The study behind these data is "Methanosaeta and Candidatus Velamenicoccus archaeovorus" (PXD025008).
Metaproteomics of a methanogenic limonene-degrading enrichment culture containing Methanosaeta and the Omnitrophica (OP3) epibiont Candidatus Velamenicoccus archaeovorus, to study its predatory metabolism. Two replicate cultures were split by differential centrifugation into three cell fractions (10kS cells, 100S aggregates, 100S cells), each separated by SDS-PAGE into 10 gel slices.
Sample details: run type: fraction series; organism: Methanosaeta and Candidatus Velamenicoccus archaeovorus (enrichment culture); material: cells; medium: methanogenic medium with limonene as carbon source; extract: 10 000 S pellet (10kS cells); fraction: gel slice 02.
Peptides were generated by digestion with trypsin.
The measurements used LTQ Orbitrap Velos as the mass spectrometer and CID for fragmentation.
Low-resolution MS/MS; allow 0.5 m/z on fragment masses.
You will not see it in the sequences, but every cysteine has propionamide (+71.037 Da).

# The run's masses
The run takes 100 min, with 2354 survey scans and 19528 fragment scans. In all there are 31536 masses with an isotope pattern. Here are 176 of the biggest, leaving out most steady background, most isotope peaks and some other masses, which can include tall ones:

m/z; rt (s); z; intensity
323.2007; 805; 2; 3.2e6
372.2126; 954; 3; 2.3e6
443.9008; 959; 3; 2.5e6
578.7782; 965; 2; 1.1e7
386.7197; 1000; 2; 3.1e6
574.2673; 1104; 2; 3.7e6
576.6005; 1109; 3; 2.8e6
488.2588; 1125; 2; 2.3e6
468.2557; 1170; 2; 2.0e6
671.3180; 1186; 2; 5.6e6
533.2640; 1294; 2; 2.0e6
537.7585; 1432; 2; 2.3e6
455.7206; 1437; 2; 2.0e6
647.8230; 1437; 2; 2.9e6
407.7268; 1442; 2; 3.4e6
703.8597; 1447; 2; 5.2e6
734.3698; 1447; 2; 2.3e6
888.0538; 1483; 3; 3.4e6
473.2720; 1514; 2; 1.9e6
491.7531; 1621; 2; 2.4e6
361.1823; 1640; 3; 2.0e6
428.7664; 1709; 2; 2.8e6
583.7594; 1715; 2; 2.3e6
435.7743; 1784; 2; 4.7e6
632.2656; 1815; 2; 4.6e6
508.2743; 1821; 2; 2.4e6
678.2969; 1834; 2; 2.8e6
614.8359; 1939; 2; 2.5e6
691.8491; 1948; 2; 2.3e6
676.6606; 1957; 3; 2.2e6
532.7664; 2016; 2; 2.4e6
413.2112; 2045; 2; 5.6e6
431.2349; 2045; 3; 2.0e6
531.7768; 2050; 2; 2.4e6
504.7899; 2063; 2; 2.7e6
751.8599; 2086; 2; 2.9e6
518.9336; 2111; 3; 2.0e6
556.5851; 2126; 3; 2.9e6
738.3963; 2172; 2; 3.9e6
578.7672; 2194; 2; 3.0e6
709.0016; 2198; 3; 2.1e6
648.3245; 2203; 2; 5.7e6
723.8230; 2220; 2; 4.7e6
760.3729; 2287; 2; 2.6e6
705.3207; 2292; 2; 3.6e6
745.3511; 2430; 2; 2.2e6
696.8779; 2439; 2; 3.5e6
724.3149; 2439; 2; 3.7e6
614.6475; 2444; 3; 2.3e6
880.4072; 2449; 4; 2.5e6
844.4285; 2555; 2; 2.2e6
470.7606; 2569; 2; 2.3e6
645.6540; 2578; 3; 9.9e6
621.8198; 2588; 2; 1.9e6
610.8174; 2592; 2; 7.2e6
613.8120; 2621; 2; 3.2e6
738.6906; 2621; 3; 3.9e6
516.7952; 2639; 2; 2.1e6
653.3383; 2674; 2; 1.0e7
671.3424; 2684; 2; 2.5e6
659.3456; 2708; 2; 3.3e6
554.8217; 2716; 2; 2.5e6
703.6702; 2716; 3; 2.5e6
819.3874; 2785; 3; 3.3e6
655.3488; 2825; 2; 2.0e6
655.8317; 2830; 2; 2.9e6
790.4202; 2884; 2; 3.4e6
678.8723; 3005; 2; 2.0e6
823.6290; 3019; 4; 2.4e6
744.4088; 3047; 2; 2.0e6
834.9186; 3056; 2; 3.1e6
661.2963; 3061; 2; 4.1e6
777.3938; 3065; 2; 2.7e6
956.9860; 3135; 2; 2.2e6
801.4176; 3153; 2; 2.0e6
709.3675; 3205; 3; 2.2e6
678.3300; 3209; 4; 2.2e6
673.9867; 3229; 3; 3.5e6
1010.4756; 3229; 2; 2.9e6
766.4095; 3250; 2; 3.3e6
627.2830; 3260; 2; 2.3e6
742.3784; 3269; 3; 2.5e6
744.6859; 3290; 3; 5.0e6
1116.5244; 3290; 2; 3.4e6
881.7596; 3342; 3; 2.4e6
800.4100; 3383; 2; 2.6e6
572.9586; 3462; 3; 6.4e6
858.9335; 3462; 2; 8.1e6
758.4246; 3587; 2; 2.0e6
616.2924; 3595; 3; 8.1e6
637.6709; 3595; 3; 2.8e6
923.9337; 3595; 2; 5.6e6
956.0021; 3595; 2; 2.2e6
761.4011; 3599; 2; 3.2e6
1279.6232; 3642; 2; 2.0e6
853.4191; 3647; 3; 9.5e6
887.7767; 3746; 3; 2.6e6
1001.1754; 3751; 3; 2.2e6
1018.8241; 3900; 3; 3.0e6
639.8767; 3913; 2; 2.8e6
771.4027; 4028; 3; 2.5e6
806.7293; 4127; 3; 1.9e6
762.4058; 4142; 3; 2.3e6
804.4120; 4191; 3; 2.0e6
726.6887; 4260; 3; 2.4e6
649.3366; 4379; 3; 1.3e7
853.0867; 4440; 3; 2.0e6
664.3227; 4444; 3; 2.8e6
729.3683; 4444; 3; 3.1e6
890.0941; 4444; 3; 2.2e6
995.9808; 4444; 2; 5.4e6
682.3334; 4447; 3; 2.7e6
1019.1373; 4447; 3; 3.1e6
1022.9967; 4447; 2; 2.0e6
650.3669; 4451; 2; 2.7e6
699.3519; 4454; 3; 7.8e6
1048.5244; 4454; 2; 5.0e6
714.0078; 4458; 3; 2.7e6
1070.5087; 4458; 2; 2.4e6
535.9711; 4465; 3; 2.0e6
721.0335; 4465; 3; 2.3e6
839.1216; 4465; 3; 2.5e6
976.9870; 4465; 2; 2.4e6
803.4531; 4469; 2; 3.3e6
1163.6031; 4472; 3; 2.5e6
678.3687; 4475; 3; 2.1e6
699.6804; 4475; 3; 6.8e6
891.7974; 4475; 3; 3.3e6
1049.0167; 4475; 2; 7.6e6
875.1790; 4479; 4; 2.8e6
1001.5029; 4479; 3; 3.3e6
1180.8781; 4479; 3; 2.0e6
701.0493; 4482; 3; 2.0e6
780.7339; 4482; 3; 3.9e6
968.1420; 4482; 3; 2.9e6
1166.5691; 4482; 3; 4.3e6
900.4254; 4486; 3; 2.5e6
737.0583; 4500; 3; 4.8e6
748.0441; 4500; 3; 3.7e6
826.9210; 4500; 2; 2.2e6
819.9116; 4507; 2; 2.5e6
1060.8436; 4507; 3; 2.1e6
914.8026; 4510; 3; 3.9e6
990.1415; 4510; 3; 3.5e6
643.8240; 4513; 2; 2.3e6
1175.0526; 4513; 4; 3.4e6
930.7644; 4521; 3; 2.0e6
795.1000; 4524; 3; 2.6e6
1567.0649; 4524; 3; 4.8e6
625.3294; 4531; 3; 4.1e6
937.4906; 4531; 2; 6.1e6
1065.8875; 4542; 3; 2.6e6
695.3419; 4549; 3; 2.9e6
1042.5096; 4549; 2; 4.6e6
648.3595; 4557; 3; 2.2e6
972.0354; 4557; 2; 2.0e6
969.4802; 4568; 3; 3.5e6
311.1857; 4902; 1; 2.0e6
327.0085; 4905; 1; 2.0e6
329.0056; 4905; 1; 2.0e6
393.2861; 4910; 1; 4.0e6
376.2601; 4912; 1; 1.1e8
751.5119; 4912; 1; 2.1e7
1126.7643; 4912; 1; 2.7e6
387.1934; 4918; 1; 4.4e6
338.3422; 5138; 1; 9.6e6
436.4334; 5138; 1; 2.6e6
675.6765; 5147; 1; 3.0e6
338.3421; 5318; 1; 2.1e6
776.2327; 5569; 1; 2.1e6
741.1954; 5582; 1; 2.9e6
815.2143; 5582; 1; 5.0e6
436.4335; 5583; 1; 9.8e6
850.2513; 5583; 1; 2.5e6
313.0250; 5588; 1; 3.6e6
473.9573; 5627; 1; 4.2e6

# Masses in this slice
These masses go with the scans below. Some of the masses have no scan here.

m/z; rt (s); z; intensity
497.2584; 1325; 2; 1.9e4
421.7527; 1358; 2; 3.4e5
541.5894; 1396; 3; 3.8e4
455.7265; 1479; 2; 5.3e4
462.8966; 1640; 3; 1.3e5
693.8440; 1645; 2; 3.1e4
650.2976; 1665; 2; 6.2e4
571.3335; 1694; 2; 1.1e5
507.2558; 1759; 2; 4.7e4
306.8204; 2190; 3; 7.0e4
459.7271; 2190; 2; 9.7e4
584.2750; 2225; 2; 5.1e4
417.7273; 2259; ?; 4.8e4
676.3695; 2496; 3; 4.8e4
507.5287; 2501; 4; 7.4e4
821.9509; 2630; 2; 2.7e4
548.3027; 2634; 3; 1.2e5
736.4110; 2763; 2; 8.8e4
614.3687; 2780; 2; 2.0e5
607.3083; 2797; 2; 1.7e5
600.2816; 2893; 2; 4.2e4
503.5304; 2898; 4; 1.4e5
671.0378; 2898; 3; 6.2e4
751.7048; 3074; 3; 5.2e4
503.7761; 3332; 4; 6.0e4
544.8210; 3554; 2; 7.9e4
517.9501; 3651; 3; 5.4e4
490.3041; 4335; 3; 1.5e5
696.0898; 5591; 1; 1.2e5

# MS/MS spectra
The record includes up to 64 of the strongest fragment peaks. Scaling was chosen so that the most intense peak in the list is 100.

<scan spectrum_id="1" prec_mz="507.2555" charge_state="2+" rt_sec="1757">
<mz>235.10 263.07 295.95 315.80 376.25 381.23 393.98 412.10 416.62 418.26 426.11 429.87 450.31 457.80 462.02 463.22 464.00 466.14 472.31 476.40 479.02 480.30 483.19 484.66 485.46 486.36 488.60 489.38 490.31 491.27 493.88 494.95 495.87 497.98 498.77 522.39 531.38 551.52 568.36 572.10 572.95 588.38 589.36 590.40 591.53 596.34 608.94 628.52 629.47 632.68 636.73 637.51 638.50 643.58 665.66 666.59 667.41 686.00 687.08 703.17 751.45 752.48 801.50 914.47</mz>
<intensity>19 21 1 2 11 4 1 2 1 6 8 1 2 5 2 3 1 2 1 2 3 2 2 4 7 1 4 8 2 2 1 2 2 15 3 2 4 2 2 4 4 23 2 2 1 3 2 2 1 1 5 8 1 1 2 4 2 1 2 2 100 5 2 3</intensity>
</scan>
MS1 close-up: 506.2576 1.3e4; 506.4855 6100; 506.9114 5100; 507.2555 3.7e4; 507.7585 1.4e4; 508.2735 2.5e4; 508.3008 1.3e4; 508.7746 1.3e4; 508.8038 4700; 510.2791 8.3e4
Candidates, best first:
1. VYYGLNER: secure
Peaks accounted for: {"y6": 751.45, "y5": 588.38, "b2": 263.07, "a2": 235.10, "y6^2": 376.25, "b3": 426.11, "y3": 418.26, "y6 M+1": 752.48, "y7^2": 457.80, "y4": 531.38, "y7": 914.47, "b5": 596.34, "b4": 483.19, "y5 M+1": 589.36}

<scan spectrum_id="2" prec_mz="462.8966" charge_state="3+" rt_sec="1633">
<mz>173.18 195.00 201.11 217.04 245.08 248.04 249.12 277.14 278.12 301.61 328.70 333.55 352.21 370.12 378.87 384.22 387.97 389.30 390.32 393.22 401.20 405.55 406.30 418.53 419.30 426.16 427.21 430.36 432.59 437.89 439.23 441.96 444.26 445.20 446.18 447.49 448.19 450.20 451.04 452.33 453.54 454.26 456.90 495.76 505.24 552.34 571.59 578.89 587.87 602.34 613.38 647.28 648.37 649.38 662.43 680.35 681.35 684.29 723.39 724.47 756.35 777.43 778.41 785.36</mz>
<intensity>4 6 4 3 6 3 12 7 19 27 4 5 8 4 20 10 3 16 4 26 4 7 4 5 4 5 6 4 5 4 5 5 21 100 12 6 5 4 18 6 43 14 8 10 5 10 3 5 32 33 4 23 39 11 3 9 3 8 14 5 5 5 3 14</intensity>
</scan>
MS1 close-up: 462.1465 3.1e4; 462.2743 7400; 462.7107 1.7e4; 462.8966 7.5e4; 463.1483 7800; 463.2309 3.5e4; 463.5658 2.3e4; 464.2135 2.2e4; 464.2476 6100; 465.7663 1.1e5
Candidates, best first:
1. GHAISFATPDQSR: secure
Peaks accounted for: {"y5": 602.34, "y11-H2O^2": 587.87, "y5^2": 301.61, "b8^2": 393.22, "b8": 785.36, "b8-H2O^2": 384.22, "y10-H2O^2": 552.34, "y9-H2O^2": 495.76, "b7": 684.29, "y6^2": 352.21, "b2": 195.00, "y4": 505.24, "b5-H2O": 448.19, "b6": 613.38, "b3-H2O": 248.04}

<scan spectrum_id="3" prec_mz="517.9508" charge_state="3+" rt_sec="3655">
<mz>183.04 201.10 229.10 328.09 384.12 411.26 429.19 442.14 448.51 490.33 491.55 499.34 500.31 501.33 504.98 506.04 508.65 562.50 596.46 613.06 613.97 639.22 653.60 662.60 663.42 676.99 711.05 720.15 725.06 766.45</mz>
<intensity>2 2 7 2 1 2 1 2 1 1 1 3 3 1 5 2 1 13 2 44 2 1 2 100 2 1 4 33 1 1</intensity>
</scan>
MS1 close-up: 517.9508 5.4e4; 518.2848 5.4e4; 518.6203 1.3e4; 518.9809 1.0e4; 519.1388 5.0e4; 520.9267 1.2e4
Candidates, best first:
1. LDVTDLEGIAAVAHK: secure
Peaks accounted for: {"y13^2": 662.60, "y12^2": 613.06, "y14^2": 720.15, "y11^2": 562.50, "b2": 229.10, "y10^2": 504.98, "y14-H2O^2": 711.05, "y13-H2O^2": 653.60, "a2": 201.10, "y13^3": 442.14, "y8": 766.45}

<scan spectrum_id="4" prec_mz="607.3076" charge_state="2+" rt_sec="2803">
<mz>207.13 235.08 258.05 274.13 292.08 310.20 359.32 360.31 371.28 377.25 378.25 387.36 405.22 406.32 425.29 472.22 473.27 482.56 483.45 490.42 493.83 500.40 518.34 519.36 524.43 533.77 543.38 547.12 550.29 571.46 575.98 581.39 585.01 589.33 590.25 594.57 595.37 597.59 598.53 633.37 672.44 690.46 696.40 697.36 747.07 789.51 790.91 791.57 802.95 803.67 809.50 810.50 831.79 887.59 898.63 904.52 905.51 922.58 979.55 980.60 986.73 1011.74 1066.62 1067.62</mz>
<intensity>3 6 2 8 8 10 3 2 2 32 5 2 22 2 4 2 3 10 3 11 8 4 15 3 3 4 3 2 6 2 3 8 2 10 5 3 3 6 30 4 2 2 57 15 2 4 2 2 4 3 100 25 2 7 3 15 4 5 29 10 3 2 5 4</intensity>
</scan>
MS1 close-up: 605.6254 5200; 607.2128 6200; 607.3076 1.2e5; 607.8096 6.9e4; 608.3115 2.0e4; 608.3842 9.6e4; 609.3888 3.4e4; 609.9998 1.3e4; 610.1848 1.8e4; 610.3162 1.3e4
Candidates, best first:
1. FSGIIN(deam)GVDYK: secure
Peaks accounted for: {"y7": 809.50, "y6": 696.40, "a4": 377.25, "prec-H2O^2": 598.53, "y9": 979.55, "y7 M+1": 810.50, "b4": 405.22, "b5": 518.34, "b9": 904.52, "y6 M+1": 697.36, "y9^2": 490.42, "y2": 310.20, "y9 M+1": 980.60, "y5": 581.39, "b3-H2O": 274.13, "b3": 292.08, "b2": 235.08, "y10": 1066.62, "y8": 922.58, "b8": 789.51, "b6": 633.37, "b5-H2O": 500.40, "y3": 425.29, "y10^2": 533.77, "y4": 524.43, "b5 M+1": 519.36, "a2": 207.13, "b4 M+1": 406.32, "b7-H2O": 672.44, "b7": 690.46}

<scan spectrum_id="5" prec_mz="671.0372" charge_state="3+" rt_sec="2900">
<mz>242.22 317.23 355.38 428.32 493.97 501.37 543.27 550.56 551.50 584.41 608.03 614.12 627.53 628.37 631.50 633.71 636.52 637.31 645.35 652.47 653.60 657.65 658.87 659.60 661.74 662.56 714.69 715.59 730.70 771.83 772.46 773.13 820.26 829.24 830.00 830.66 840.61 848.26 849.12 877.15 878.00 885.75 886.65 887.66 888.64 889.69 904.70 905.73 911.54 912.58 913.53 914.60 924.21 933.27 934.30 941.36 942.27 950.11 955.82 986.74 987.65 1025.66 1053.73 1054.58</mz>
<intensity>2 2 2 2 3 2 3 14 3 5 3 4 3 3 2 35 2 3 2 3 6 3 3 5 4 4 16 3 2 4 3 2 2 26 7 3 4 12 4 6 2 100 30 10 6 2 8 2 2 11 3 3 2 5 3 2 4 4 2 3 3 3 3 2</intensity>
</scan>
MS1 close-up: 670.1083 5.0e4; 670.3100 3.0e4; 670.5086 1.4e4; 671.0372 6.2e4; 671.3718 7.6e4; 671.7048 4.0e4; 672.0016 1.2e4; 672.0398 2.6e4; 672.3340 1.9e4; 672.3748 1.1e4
Candidates, best first:
1. IKLNDNVDIVGMRPEIGK: secure
Peaks accounted for: {"y16^2": 885.75, "y17^3": 633.71, "y15^2": 829.24, "y13^2": 714.69, "y10^2": 550.56, "b15^2": 848.26, "b8": 912.58, "b5": 584.41, "y9": 986.74, "y7": 830.66, "b8 M+1": 913.53, "y5": 543.27, "y11^2": 608.03, "b9": 1025.66, "y9^2": 493.97, "y3": 317.23, "b2": 242.22, "b3": 355.38, "y4-H2O": 428.32}

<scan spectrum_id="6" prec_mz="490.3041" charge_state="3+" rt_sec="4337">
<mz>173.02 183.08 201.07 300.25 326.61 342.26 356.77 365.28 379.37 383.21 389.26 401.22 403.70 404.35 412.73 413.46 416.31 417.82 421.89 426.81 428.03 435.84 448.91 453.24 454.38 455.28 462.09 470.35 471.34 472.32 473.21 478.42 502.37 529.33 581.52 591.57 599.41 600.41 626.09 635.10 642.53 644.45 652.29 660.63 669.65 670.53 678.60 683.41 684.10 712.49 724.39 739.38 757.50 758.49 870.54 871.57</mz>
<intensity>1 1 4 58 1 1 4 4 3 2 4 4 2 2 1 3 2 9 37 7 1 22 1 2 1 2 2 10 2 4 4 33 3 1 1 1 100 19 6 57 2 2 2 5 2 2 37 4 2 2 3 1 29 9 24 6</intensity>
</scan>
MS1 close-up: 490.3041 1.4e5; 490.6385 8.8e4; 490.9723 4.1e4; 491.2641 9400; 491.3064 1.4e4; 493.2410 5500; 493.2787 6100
Candidates, best first:
1. ISSIKDLLPLLEK: secure
Peaks accounted for: {"y5": 599.41, "y5^2": 300.25, "y11^2": 635.10, "y12^2": 678.60, "b7": 757.50, "b8": 870.54, "b8^2": 435.84, "y5 M+1": 600.41, "y11-H2O^3": 417.82, "b7 M+1": 758.49, "b8-H2O^2": 426.81, "b8 M+1": 871.57, "y3": 389.26, "b2": 201.07, "b4": 401.22, "y6^2": 356.77, "y4": 502.37, "b7^2": 379.37, "y7^2": 413.46, "b4-H2O": 383.21, "y6": 712.49}

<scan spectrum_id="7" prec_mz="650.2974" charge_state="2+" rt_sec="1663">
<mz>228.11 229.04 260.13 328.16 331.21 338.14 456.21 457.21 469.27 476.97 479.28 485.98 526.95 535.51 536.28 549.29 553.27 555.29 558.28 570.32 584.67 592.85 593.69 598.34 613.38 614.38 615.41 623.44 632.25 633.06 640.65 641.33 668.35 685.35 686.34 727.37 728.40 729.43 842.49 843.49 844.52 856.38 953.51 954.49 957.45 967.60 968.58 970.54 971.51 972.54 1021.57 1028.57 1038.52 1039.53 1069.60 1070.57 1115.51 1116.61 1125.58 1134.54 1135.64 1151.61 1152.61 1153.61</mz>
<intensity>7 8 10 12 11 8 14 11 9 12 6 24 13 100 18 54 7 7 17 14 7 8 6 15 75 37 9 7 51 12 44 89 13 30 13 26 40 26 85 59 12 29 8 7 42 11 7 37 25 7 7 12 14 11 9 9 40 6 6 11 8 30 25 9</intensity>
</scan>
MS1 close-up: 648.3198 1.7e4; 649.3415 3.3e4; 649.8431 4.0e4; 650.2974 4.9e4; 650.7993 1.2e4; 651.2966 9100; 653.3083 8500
Candidates, best first:
1. LASATEEEMYR: secure
Peaks accounted for: {"prec-H2O^2": 641.33, "y7": 957.45, "y9": 1115.51, "y6": 856.38, "y5": 727.37, "y9^2": 558.28, "y4": 598.34, "y8": 1028.57, "y3": 469.27, "y2": 338.14, "b6-H2O": 555.29, "b10": 1125.58, "y9 M+1": 1116.61, "y7^2": 479.28}

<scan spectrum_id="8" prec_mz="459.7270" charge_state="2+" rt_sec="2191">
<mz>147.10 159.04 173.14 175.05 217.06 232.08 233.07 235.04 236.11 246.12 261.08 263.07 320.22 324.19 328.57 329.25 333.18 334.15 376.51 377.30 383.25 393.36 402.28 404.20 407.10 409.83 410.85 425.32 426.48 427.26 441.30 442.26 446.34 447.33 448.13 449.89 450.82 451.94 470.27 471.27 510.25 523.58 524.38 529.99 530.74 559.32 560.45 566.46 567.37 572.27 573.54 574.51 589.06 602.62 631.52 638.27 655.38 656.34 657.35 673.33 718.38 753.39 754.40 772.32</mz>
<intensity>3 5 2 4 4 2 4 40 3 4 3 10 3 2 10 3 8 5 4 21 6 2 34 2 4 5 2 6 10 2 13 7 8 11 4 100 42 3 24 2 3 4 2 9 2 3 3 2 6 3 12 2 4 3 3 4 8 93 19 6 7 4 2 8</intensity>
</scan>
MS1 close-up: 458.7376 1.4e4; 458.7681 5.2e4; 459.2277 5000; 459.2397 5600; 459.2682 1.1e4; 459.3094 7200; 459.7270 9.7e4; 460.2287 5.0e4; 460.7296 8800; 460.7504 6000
Candidates, best first:
1. DFWSHVK: secure
Peaks accounted for: {"y5": 656.34, "a2": 235.04, "y6^2": 402.28, "y4": 470.27, "y5 M+1": 657.35, "b2": 263.07, "b5-H2O": 655.38, "b6": 772.32, "y3": 383.25, "b5": 673.33, "Imm-W": 159.04, "y1": 147.10, "y4 M+1": 471.27}

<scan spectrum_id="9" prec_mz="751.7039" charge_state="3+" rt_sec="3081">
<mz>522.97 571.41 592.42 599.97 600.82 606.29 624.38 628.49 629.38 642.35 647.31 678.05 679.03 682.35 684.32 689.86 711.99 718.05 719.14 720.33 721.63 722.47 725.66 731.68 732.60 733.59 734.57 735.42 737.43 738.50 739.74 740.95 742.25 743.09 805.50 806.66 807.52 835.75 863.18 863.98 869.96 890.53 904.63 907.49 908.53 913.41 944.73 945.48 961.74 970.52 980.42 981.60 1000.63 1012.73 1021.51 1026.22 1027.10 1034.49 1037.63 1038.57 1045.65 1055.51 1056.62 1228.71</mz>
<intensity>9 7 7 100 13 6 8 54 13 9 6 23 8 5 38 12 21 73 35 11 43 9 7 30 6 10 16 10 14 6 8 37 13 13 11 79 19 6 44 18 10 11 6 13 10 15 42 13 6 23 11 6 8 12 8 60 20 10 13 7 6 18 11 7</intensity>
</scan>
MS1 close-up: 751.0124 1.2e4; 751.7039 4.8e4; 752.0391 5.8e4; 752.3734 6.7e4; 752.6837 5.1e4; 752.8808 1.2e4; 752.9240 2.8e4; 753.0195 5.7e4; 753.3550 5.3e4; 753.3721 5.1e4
Candidates, best first:
1. TTYYLLGSVGGPHPYPEM(ox)VR: secure
Peaks accounted for: {"y10^2": 599.97, "y15^2": 806.66, "y19^3": 718.05, "y18^2": 1026.22, "y11^2": 628.49, "y16^2": 863.18, "y13^2": 721.63, "y17^2": 944.73, "y18^3": 684.32, "y12^2": 678.05, "a9": 970.52, "b10": 1055.51, "b6-H2O": 737.43, "y7": 907.49, "b10 M+1": 1056.62, "b9-H2O": 980.42, "y8^2": 522.97, "b5": 642.35, "y9^2": 571.41, "b6-H2O M+1": 738.50, "b9-H2O M+1": 981.60, "y5": 647.31}

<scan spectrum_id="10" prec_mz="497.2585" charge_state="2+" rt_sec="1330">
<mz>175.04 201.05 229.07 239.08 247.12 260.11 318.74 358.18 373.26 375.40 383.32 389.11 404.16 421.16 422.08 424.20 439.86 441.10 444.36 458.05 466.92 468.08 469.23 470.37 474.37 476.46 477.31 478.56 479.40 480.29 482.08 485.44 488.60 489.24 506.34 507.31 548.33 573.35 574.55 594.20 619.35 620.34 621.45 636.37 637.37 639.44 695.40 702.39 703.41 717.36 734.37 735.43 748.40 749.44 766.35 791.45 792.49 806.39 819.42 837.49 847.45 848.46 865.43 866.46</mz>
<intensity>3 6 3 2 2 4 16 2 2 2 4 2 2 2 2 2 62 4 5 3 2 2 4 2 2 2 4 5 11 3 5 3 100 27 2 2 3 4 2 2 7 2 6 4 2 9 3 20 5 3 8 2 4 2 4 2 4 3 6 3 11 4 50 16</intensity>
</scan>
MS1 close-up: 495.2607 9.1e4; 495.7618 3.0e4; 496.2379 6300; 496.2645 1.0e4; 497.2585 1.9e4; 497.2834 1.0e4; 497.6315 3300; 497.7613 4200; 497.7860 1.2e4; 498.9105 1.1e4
Candidates, best first:
1. M(ox)LNMDLIK: favoured
Peaks accounted for: {"prec-H2O^2": 488.60, "b4-NH3": 489.24, "b7": 847.45, "b6": 734.37, "y5": 619.35, "b5": 621.45, "y2": 260.11, "b7 M+1": 848.46, "b6-NH3": 717.36, "b6 M+1": 735.43, "y5 M+1": 620.34}

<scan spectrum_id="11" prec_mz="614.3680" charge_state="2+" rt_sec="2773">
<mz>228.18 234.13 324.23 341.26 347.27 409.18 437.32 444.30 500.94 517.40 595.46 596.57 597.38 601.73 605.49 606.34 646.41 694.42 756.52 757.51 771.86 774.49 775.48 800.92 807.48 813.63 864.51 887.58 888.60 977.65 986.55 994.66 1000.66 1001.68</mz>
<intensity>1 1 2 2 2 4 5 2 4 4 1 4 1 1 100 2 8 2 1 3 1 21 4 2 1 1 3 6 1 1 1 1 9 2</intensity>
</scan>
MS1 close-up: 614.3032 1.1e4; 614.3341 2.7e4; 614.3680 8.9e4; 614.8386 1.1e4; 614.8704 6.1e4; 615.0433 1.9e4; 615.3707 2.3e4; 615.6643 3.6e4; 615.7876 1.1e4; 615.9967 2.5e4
Candidates, best first:
1. QVLIQEGLLSK: secure
Peaks accounted for: {"prec-H2O^2": 605.49, "y7": 774.49, "y9": 1000.66, "y6": 646.41, "y8": 887.58, "b4-NH3": 437.32, "y9^2": 500.94, "y5": 517.40, "y7 M+1": 775.48, "b8-NH3": 864.51, "y7-NH3": 757.51, "y9 M+1": 1001.68, "b6-NH3": 694.42, "y8^2": 444.30, "y3": 347.27, "y8 M+1": 888.60, "b9": 994.66}

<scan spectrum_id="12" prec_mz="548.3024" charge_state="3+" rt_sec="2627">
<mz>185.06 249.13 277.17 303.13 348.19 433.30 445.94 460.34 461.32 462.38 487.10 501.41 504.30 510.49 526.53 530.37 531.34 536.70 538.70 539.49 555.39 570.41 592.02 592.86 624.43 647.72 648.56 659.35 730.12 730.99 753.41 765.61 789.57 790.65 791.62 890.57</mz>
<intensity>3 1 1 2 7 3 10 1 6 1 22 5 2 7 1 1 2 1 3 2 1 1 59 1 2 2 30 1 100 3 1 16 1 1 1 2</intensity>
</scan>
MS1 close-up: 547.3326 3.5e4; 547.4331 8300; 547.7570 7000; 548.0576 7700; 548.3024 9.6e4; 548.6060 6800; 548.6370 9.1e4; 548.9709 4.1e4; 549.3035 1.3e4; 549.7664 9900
Candidates, best first:
1. IAYLYEPTHPAVLR: secure
Peaks accounted for: {"y12^2": 730.12, "y10^2": 592.02, "y11^2": 648.56, "y12^3": 487.10, "y13^2": 765.61, "y8^2": 445.94, "y9^2": 510.49, "b3": 348.19, "b4": 461.32, "y9-H2O^2": 501.41, "a4": 433.30, "b2": 185.06, "y8": 890.57, "b4 M+1": 462.38}

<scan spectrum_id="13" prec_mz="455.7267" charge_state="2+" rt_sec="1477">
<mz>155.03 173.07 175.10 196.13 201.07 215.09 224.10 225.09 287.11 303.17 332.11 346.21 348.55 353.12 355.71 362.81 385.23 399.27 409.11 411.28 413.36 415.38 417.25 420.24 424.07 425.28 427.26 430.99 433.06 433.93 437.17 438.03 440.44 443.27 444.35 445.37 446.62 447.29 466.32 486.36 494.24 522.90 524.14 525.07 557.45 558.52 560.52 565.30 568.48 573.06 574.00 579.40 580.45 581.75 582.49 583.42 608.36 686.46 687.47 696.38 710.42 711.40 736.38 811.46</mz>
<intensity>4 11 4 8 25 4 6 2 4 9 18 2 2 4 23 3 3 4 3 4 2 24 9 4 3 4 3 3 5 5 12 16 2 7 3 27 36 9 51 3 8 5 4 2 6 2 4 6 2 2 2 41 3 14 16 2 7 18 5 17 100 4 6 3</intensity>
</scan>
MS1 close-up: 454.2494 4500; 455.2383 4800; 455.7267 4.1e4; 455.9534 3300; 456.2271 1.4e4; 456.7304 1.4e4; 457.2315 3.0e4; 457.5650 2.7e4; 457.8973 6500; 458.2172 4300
Candidates, best first:
1. AEMLYQR: secure
Peaks accounted for: {"y5": 710.42, "y3": 466.32, "y4": 579.40, "prec-H2O^2": 446.62, "b4": 445.37, "b2": 201.07, "y5^2": 355.71, "b3": 332.11, "a2": 173.07, "y2": 303.17, "a4": 417.25, "b5": 608.36, "b6": 736.38, "y1": 175.10, "y5 M+1": 711.40, "b4-H2O": 427.26, "y4 M+1": 580.45}

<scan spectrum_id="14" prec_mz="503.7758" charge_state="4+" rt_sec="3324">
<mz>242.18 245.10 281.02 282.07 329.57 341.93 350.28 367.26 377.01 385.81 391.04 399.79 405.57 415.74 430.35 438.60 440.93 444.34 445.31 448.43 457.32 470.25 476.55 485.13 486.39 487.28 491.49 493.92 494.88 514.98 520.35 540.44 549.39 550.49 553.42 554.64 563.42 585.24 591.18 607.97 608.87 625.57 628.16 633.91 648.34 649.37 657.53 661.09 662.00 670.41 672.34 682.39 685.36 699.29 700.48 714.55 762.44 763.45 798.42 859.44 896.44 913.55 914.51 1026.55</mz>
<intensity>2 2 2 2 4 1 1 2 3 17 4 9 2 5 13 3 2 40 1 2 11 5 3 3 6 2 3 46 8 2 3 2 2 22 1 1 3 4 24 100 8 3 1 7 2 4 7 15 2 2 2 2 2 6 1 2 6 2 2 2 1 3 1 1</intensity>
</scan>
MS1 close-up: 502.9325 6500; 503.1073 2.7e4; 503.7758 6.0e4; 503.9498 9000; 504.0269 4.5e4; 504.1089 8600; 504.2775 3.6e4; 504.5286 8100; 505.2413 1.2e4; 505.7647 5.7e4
Against scan 5, this peptide measures about 0.98 Da heavier. Shared peaks include scan 5's b2, y9^2, y10^2, y11^2 and y13^2.
Candidates, best first:
1. IKLN(deam)DNVDIVGMRPEIGK: probable
Peaks accounted for: {"y11^2": 607.97, "y9^2": 493.92, "y8^2": 444.34, "y16^3": 591.18, "y10^2": 550.49, "b8^2": 457.32, "b7^2 or y11-H2O^3": 399.79, "y7^2": 415.74, "b4": 470.25, "b5": 585.24, "b10^2": 563.42, "b7": 798.42, "b2": 242.18, "y13^2": 714.55}

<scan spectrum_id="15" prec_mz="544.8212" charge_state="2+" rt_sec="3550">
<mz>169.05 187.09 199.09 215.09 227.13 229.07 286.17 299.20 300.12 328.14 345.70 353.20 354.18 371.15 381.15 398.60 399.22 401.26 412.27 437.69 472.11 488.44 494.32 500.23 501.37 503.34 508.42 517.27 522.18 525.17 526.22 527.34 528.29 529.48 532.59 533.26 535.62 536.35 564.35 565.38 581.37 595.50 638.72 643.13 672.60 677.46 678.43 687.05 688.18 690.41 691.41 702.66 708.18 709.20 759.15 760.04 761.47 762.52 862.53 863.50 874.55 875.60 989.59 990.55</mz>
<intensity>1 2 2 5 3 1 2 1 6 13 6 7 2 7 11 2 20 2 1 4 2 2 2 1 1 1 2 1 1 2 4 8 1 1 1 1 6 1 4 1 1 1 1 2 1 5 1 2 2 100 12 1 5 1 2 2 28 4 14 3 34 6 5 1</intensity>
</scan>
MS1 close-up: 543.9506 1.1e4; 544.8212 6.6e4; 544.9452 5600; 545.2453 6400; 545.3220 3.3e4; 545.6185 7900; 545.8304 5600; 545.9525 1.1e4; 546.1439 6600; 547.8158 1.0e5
Candidates, best first:
1. VDLAPVLSFK: secure
Peaks accounted for: {"y6": 690.41, "y8": 874.55, "y7": 761.47, "b4": 399.22, "b3": 328.14, "y6 M+1": 691.41, "y3 or b4-H2O": 381.15, "a4": 371.15, "y8 M+1": 875.60, "a3": 300.12, "y6^2": 345.70, "b2": 215.09, "y9": 989.59, "y7 M+1": 762.52, "y8^2": 437.69, "y9 M+1": 990.55}

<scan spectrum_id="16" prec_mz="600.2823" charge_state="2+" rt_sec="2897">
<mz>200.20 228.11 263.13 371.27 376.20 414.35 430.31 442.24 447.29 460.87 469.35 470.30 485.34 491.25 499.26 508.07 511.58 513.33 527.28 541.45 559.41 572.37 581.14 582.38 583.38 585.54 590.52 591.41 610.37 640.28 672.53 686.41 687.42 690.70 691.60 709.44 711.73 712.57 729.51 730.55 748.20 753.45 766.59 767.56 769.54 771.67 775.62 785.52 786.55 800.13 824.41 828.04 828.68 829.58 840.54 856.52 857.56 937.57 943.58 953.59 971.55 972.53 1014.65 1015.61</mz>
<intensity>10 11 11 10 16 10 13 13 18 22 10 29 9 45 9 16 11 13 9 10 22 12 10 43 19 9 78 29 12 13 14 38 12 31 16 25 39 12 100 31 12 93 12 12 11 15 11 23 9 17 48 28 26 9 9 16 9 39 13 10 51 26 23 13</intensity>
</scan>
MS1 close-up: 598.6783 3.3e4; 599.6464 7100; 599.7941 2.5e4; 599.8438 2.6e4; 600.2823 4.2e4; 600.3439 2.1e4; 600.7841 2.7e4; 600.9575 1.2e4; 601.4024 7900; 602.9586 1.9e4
Candidates, best first:
1. FDLAYVGDDGK: secure
Peaks accounted for: {"y7": 753.45, "y6": 590.52, "y8": 824.41, "y5": 491.25, "y9": 937.57, "b6": 709.44, "b4": 447.29, "b3": 376.20, "b5": 610.37, "b7": 766.59, "y6-H2O": 572.37, "b2": 263.13, "y9^2": 469.35}

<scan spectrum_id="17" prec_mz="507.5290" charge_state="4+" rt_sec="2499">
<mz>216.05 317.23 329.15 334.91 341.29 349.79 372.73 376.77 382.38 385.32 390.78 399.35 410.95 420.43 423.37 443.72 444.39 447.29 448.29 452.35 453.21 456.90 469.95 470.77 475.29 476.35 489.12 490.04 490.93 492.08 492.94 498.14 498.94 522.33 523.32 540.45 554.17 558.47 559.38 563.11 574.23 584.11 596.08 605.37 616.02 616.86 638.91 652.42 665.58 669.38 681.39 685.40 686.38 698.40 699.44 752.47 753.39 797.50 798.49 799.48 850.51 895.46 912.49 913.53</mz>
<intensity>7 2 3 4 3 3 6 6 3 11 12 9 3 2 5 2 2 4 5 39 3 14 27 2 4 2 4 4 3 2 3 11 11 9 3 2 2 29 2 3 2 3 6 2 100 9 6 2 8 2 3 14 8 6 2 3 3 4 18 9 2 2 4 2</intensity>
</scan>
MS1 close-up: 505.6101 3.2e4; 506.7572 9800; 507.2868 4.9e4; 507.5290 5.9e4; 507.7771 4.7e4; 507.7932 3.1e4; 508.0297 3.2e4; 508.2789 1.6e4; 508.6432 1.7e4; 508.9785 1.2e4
Candidates, best first:
1. IKLNDNVDIVGM(ox)RPEIGK: secure
Peaks accounted for: {"y11^2": 616.02, "y8^2 or b4-NH3": 452.35, "y10^2 or y15^3": 558.47, "b8^2": 456.90, "b7^2": 399.35, "b6": 698.40, "b7": 797.50, "y3": 317.23, "b8-NH3": 895.46}

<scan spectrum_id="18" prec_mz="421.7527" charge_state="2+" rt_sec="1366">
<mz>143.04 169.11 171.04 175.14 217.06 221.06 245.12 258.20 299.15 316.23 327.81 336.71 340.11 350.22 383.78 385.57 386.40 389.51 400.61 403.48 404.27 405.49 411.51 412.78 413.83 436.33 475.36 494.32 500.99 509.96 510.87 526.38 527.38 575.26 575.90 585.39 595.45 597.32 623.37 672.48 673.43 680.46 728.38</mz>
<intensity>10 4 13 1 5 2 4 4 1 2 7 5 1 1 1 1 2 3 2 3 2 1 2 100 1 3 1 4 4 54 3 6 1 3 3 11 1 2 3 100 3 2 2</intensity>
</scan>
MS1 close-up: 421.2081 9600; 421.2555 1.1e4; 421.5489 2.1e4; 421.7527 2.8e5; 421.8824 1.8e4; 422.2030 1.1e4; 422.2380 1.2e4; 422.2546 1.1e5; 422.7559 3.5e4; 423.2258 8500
Candidates, best first:
1. AVSPELVK: favoured
Peaks accounted for: {"y6": 672.48, "prec-H2O^2": 412.78, "b2": 171.04, "y5": 585.39, "a2": 143.04, "y6^2": 336.71, "b3": 258.20, "y6 M+1": 673.43, "b6": 597.32}

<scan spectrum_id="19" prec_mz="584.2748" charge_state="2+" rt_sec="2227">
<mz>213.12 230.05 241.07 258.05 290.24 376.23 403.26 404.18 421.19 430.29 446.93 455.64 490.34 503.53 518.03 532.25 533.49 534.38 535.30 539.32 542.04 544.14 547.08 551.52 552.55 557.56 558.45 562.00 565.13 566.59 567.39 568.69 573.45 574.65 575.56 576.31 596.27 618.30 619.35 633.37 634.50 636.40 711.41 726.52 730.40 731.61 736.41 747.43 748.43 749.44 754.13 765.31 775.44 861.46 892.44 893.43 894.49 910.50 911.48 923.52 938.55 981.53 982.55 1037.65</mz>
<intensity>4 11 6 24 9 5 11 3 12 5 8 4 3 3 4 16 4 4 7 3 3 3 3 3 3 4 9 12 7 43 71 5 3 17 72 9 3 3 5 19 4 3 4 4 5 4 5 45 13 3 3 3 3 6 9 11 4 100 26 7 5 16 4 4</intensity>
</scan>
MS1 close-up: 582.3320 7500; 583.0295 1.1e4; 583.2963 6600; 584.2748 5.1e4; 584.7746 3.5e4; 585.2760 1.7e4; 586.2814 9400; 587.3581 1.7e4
Candidates, best first:
1. WAYNTEIDR: secure
Peaks accounted for: {"y7": 910.50, "prec-H2O^2": 575.56, "y6": 747.43, "y7 M+1": 911.48, "b2": 258.05, "y5": 633.37, "y4": 532.25, "y8": 981.53, "y6 M+1": 748.43, "b3": 421.19, "y3 or b3-H2O": 403.26, "a2": 230.05, "y7-NH3": 893.43, "y2": 290.24, "y7-H2O": 892.44, "y7-H2O^2": 446.93, "b4": 535.30, "b7-NH3": 861.46, "y6-NH3": 730.40, "b5-NH3": 619.35, "y8 M+1": 982.55, "y7-NH3 M+1": 894.49, "y5 M+1": 634.50, "b5": 636.40, "b6": 765.31, "b5-H2O": 618.30}

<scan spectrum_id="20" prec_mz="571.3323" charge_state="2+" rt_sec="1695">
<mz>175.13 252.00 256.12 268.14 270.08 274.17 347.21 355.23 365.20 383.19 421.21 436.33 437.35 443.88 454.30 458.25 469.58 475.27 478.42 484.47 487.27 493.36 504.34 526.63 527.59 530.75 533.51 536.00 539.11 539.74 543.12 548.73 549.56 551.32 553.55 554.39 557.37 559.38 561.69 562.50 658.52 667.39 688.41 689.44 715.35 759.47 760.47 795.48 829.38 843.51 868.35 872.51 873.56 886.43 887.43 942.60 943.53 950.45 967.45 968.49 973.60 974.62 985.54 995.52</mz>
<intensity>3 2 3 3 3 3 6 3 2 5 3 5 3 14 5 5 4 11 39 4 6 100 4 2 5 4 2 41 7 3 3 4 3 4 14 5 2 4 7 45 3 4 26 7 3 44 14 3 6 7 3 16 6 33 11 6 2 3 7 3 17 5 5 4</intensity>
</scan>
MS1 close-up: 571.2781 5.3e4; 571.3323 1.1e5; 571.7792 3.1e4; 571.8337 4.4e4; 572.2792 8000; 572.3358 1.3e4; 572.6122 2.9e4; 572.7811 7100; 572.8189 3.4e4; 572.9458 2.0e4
Candidates, best first:
1. APTLANVQTVK: secure
Peaks accounted for: {"prec-H2O^2": 562.50, "y7": 759.47, "y10^2": 536.00, "y9-H2O^2": 478.42, "y6": 688.41, "y9": 973.60, "y8": 872.51, "y7 M+1": 760.47, "y4": 475.27, "y6 M+1": 689.44, "y3": 347.21, "y8 M+1": 873.56, "y9^2": 487.27, "b4": 383.19, "y9 M+1": 974.62, "b5-H2O": 436.33, "b5": 454.30, "y4-NH3": 458.25, "b7": 667.39, "b6-NH3": 551.32, "b10": 995.52, "b3": 270.08, "b8": 795.48, "a4": 355.23, "b4-H2O": 365.20, "y5-NH3": 557.37}

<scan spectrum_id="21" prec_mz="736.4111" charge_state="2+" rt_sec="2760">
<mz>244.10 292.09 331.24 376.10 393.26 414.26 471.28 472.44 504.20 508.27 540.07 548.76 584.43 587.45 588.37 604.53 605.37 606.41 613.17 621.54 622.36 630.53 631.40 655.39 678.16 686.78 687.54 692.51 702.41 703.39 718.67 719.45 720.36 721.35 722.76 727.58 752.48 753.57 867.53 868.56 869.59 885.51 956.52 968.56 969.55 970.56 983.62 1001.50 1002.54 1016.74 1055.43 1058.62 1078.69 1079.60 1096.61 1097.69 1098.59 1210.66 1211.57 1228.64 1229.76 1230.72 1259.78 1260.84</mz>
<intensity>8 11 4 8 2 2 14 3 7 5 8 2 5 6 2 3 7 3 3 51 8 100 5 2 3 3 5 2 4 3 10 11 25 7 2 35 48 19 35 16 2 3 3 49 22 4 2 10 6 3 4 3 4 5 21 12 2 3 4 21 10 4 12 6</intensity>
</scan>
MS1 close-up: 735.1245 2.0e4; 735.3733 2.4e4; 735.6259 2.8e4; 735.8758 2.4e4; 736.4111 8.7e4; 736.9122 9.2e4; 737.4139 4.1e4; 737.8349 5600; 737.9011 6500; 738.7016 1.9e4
Candidates, best first:
1. VLYQTDPALGGLPK: secure
Peaks accounted for: {"y12^2": 630.53, "y12-H2O^2": 621.54, "y10": 968.56, "y8": 752.48, "y9": 867.53, "prec-H2O^2": 727.58, "b6": 720.36, "y10 M+1": 969.55, "b12": 1228.64, "y11": 1096.61, "y8 M+1": 753.57, "y9 M+1": 868.56, "y5": 471.28, "y12": 1259.78, "y11 M+1": 1097.69, "b12 M+1": 1229.76, "b9": 1001.50, "b3": 376.10, "y11-H2O^2": 540.07, "y2": 244.10, "b5": 605.37, "b6 M+1": 721.35, "b4": 504.20, "b5-H2O": 587.45, "y12 M+1": 1260.84, "b9 M+1": 1002.54, "y6": 584.43, "y11-NH3": 1079.60, "b6-H2O": 702.41, "y11-H2O": 1078.69, "b12-NH3": 1211.57, "b5 M+1": 606.41, "b12-H2O": 1210.66, "b10": 1058.62, "y5 M+1": 472.44, "y4": 414.26, "y11^2": 548.76, "a6": 692.51, "b9-H2O": 983.62, "y7": 655.39}

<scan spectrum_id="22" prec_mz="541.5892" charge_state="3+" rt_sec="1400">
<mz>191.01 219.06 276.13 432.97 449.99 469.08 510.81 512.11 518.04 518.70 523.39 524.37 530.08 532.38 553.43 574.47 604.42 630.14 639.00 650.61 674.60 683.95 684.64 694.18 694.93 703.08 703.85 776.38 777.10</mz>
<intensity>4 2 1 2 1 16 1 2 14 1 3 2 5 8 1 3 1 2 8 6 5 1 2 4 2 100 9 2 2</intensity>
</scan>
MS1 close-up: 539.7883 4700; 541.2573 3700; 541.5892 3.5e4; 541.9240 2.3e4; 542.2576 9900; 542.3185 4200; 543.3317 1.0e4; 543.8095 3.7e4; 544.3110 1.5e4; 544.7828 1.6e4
Candidates, best first:
1. AFGAENHEVDKYSR: probable
Peaks accounted for: {"y12^2": 703.08, "y12^3 or b9-H2O^2": 469.08, "y10^2": 639.00, "y11^2": 674.60, "a2": 191.01, "y9^2": 574.47, "b2": 219.06}

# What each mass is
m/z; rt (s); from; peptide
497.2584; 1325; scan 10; M(ox)LNMDLIK (uncertain)
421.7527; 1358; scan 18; AVSPELVK (uncertain)
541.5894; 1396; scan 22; AFGAENHEVDKYSR
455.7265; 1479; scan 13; AEMLYQR
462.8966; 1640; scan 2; GHAISFATPDQSR
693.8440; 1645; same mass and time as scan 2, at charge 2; GHAISFATPDQSR
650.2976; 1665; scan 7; LASATEEEMYR
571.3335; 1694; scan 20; APTLANVQTVK
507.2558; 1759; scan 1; VYYGLNER
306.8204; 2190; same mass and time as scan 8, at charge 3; DFWSHVK
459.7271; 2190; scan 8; DFWSHVK
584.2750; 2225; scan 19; WAYNTEIDR
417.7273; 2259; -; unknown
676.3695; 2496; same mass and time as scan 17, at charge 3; IKLNDNVDIVGM(ox)RPEIGK
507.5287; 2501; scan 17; IKLNDNVDIVGM(ox)RPEIGK
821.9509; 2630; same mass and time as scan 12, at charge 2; IAYLYEPTHPAVLR
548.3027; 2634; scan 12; IAYLYEPTHPAVLR
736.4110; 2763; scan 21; VLYQTDPALGGLPK
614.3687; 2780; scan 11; QVLIQEGLLSK
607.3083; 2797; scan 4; FSGIIN(deam)GVDYK
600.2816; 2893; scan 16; FDLAYVGDDGK
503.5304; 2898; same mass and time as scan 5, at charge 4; IKLNDNVDIVGMRPEIGK
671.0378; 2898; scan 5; IKLNDNVDIVGMRPEIGK
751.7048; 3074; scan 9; TTYYLLGSVGGPHPYPEM(ox)VR
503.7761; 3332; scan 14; IKLN(deam)DNVDIVGMRPEIGK
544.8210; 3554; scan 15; VDLAPVLSFK
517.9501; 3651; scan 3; LDVTDLEGIAAVAHK
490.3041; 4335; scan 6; ISSIKDLLPLLEK
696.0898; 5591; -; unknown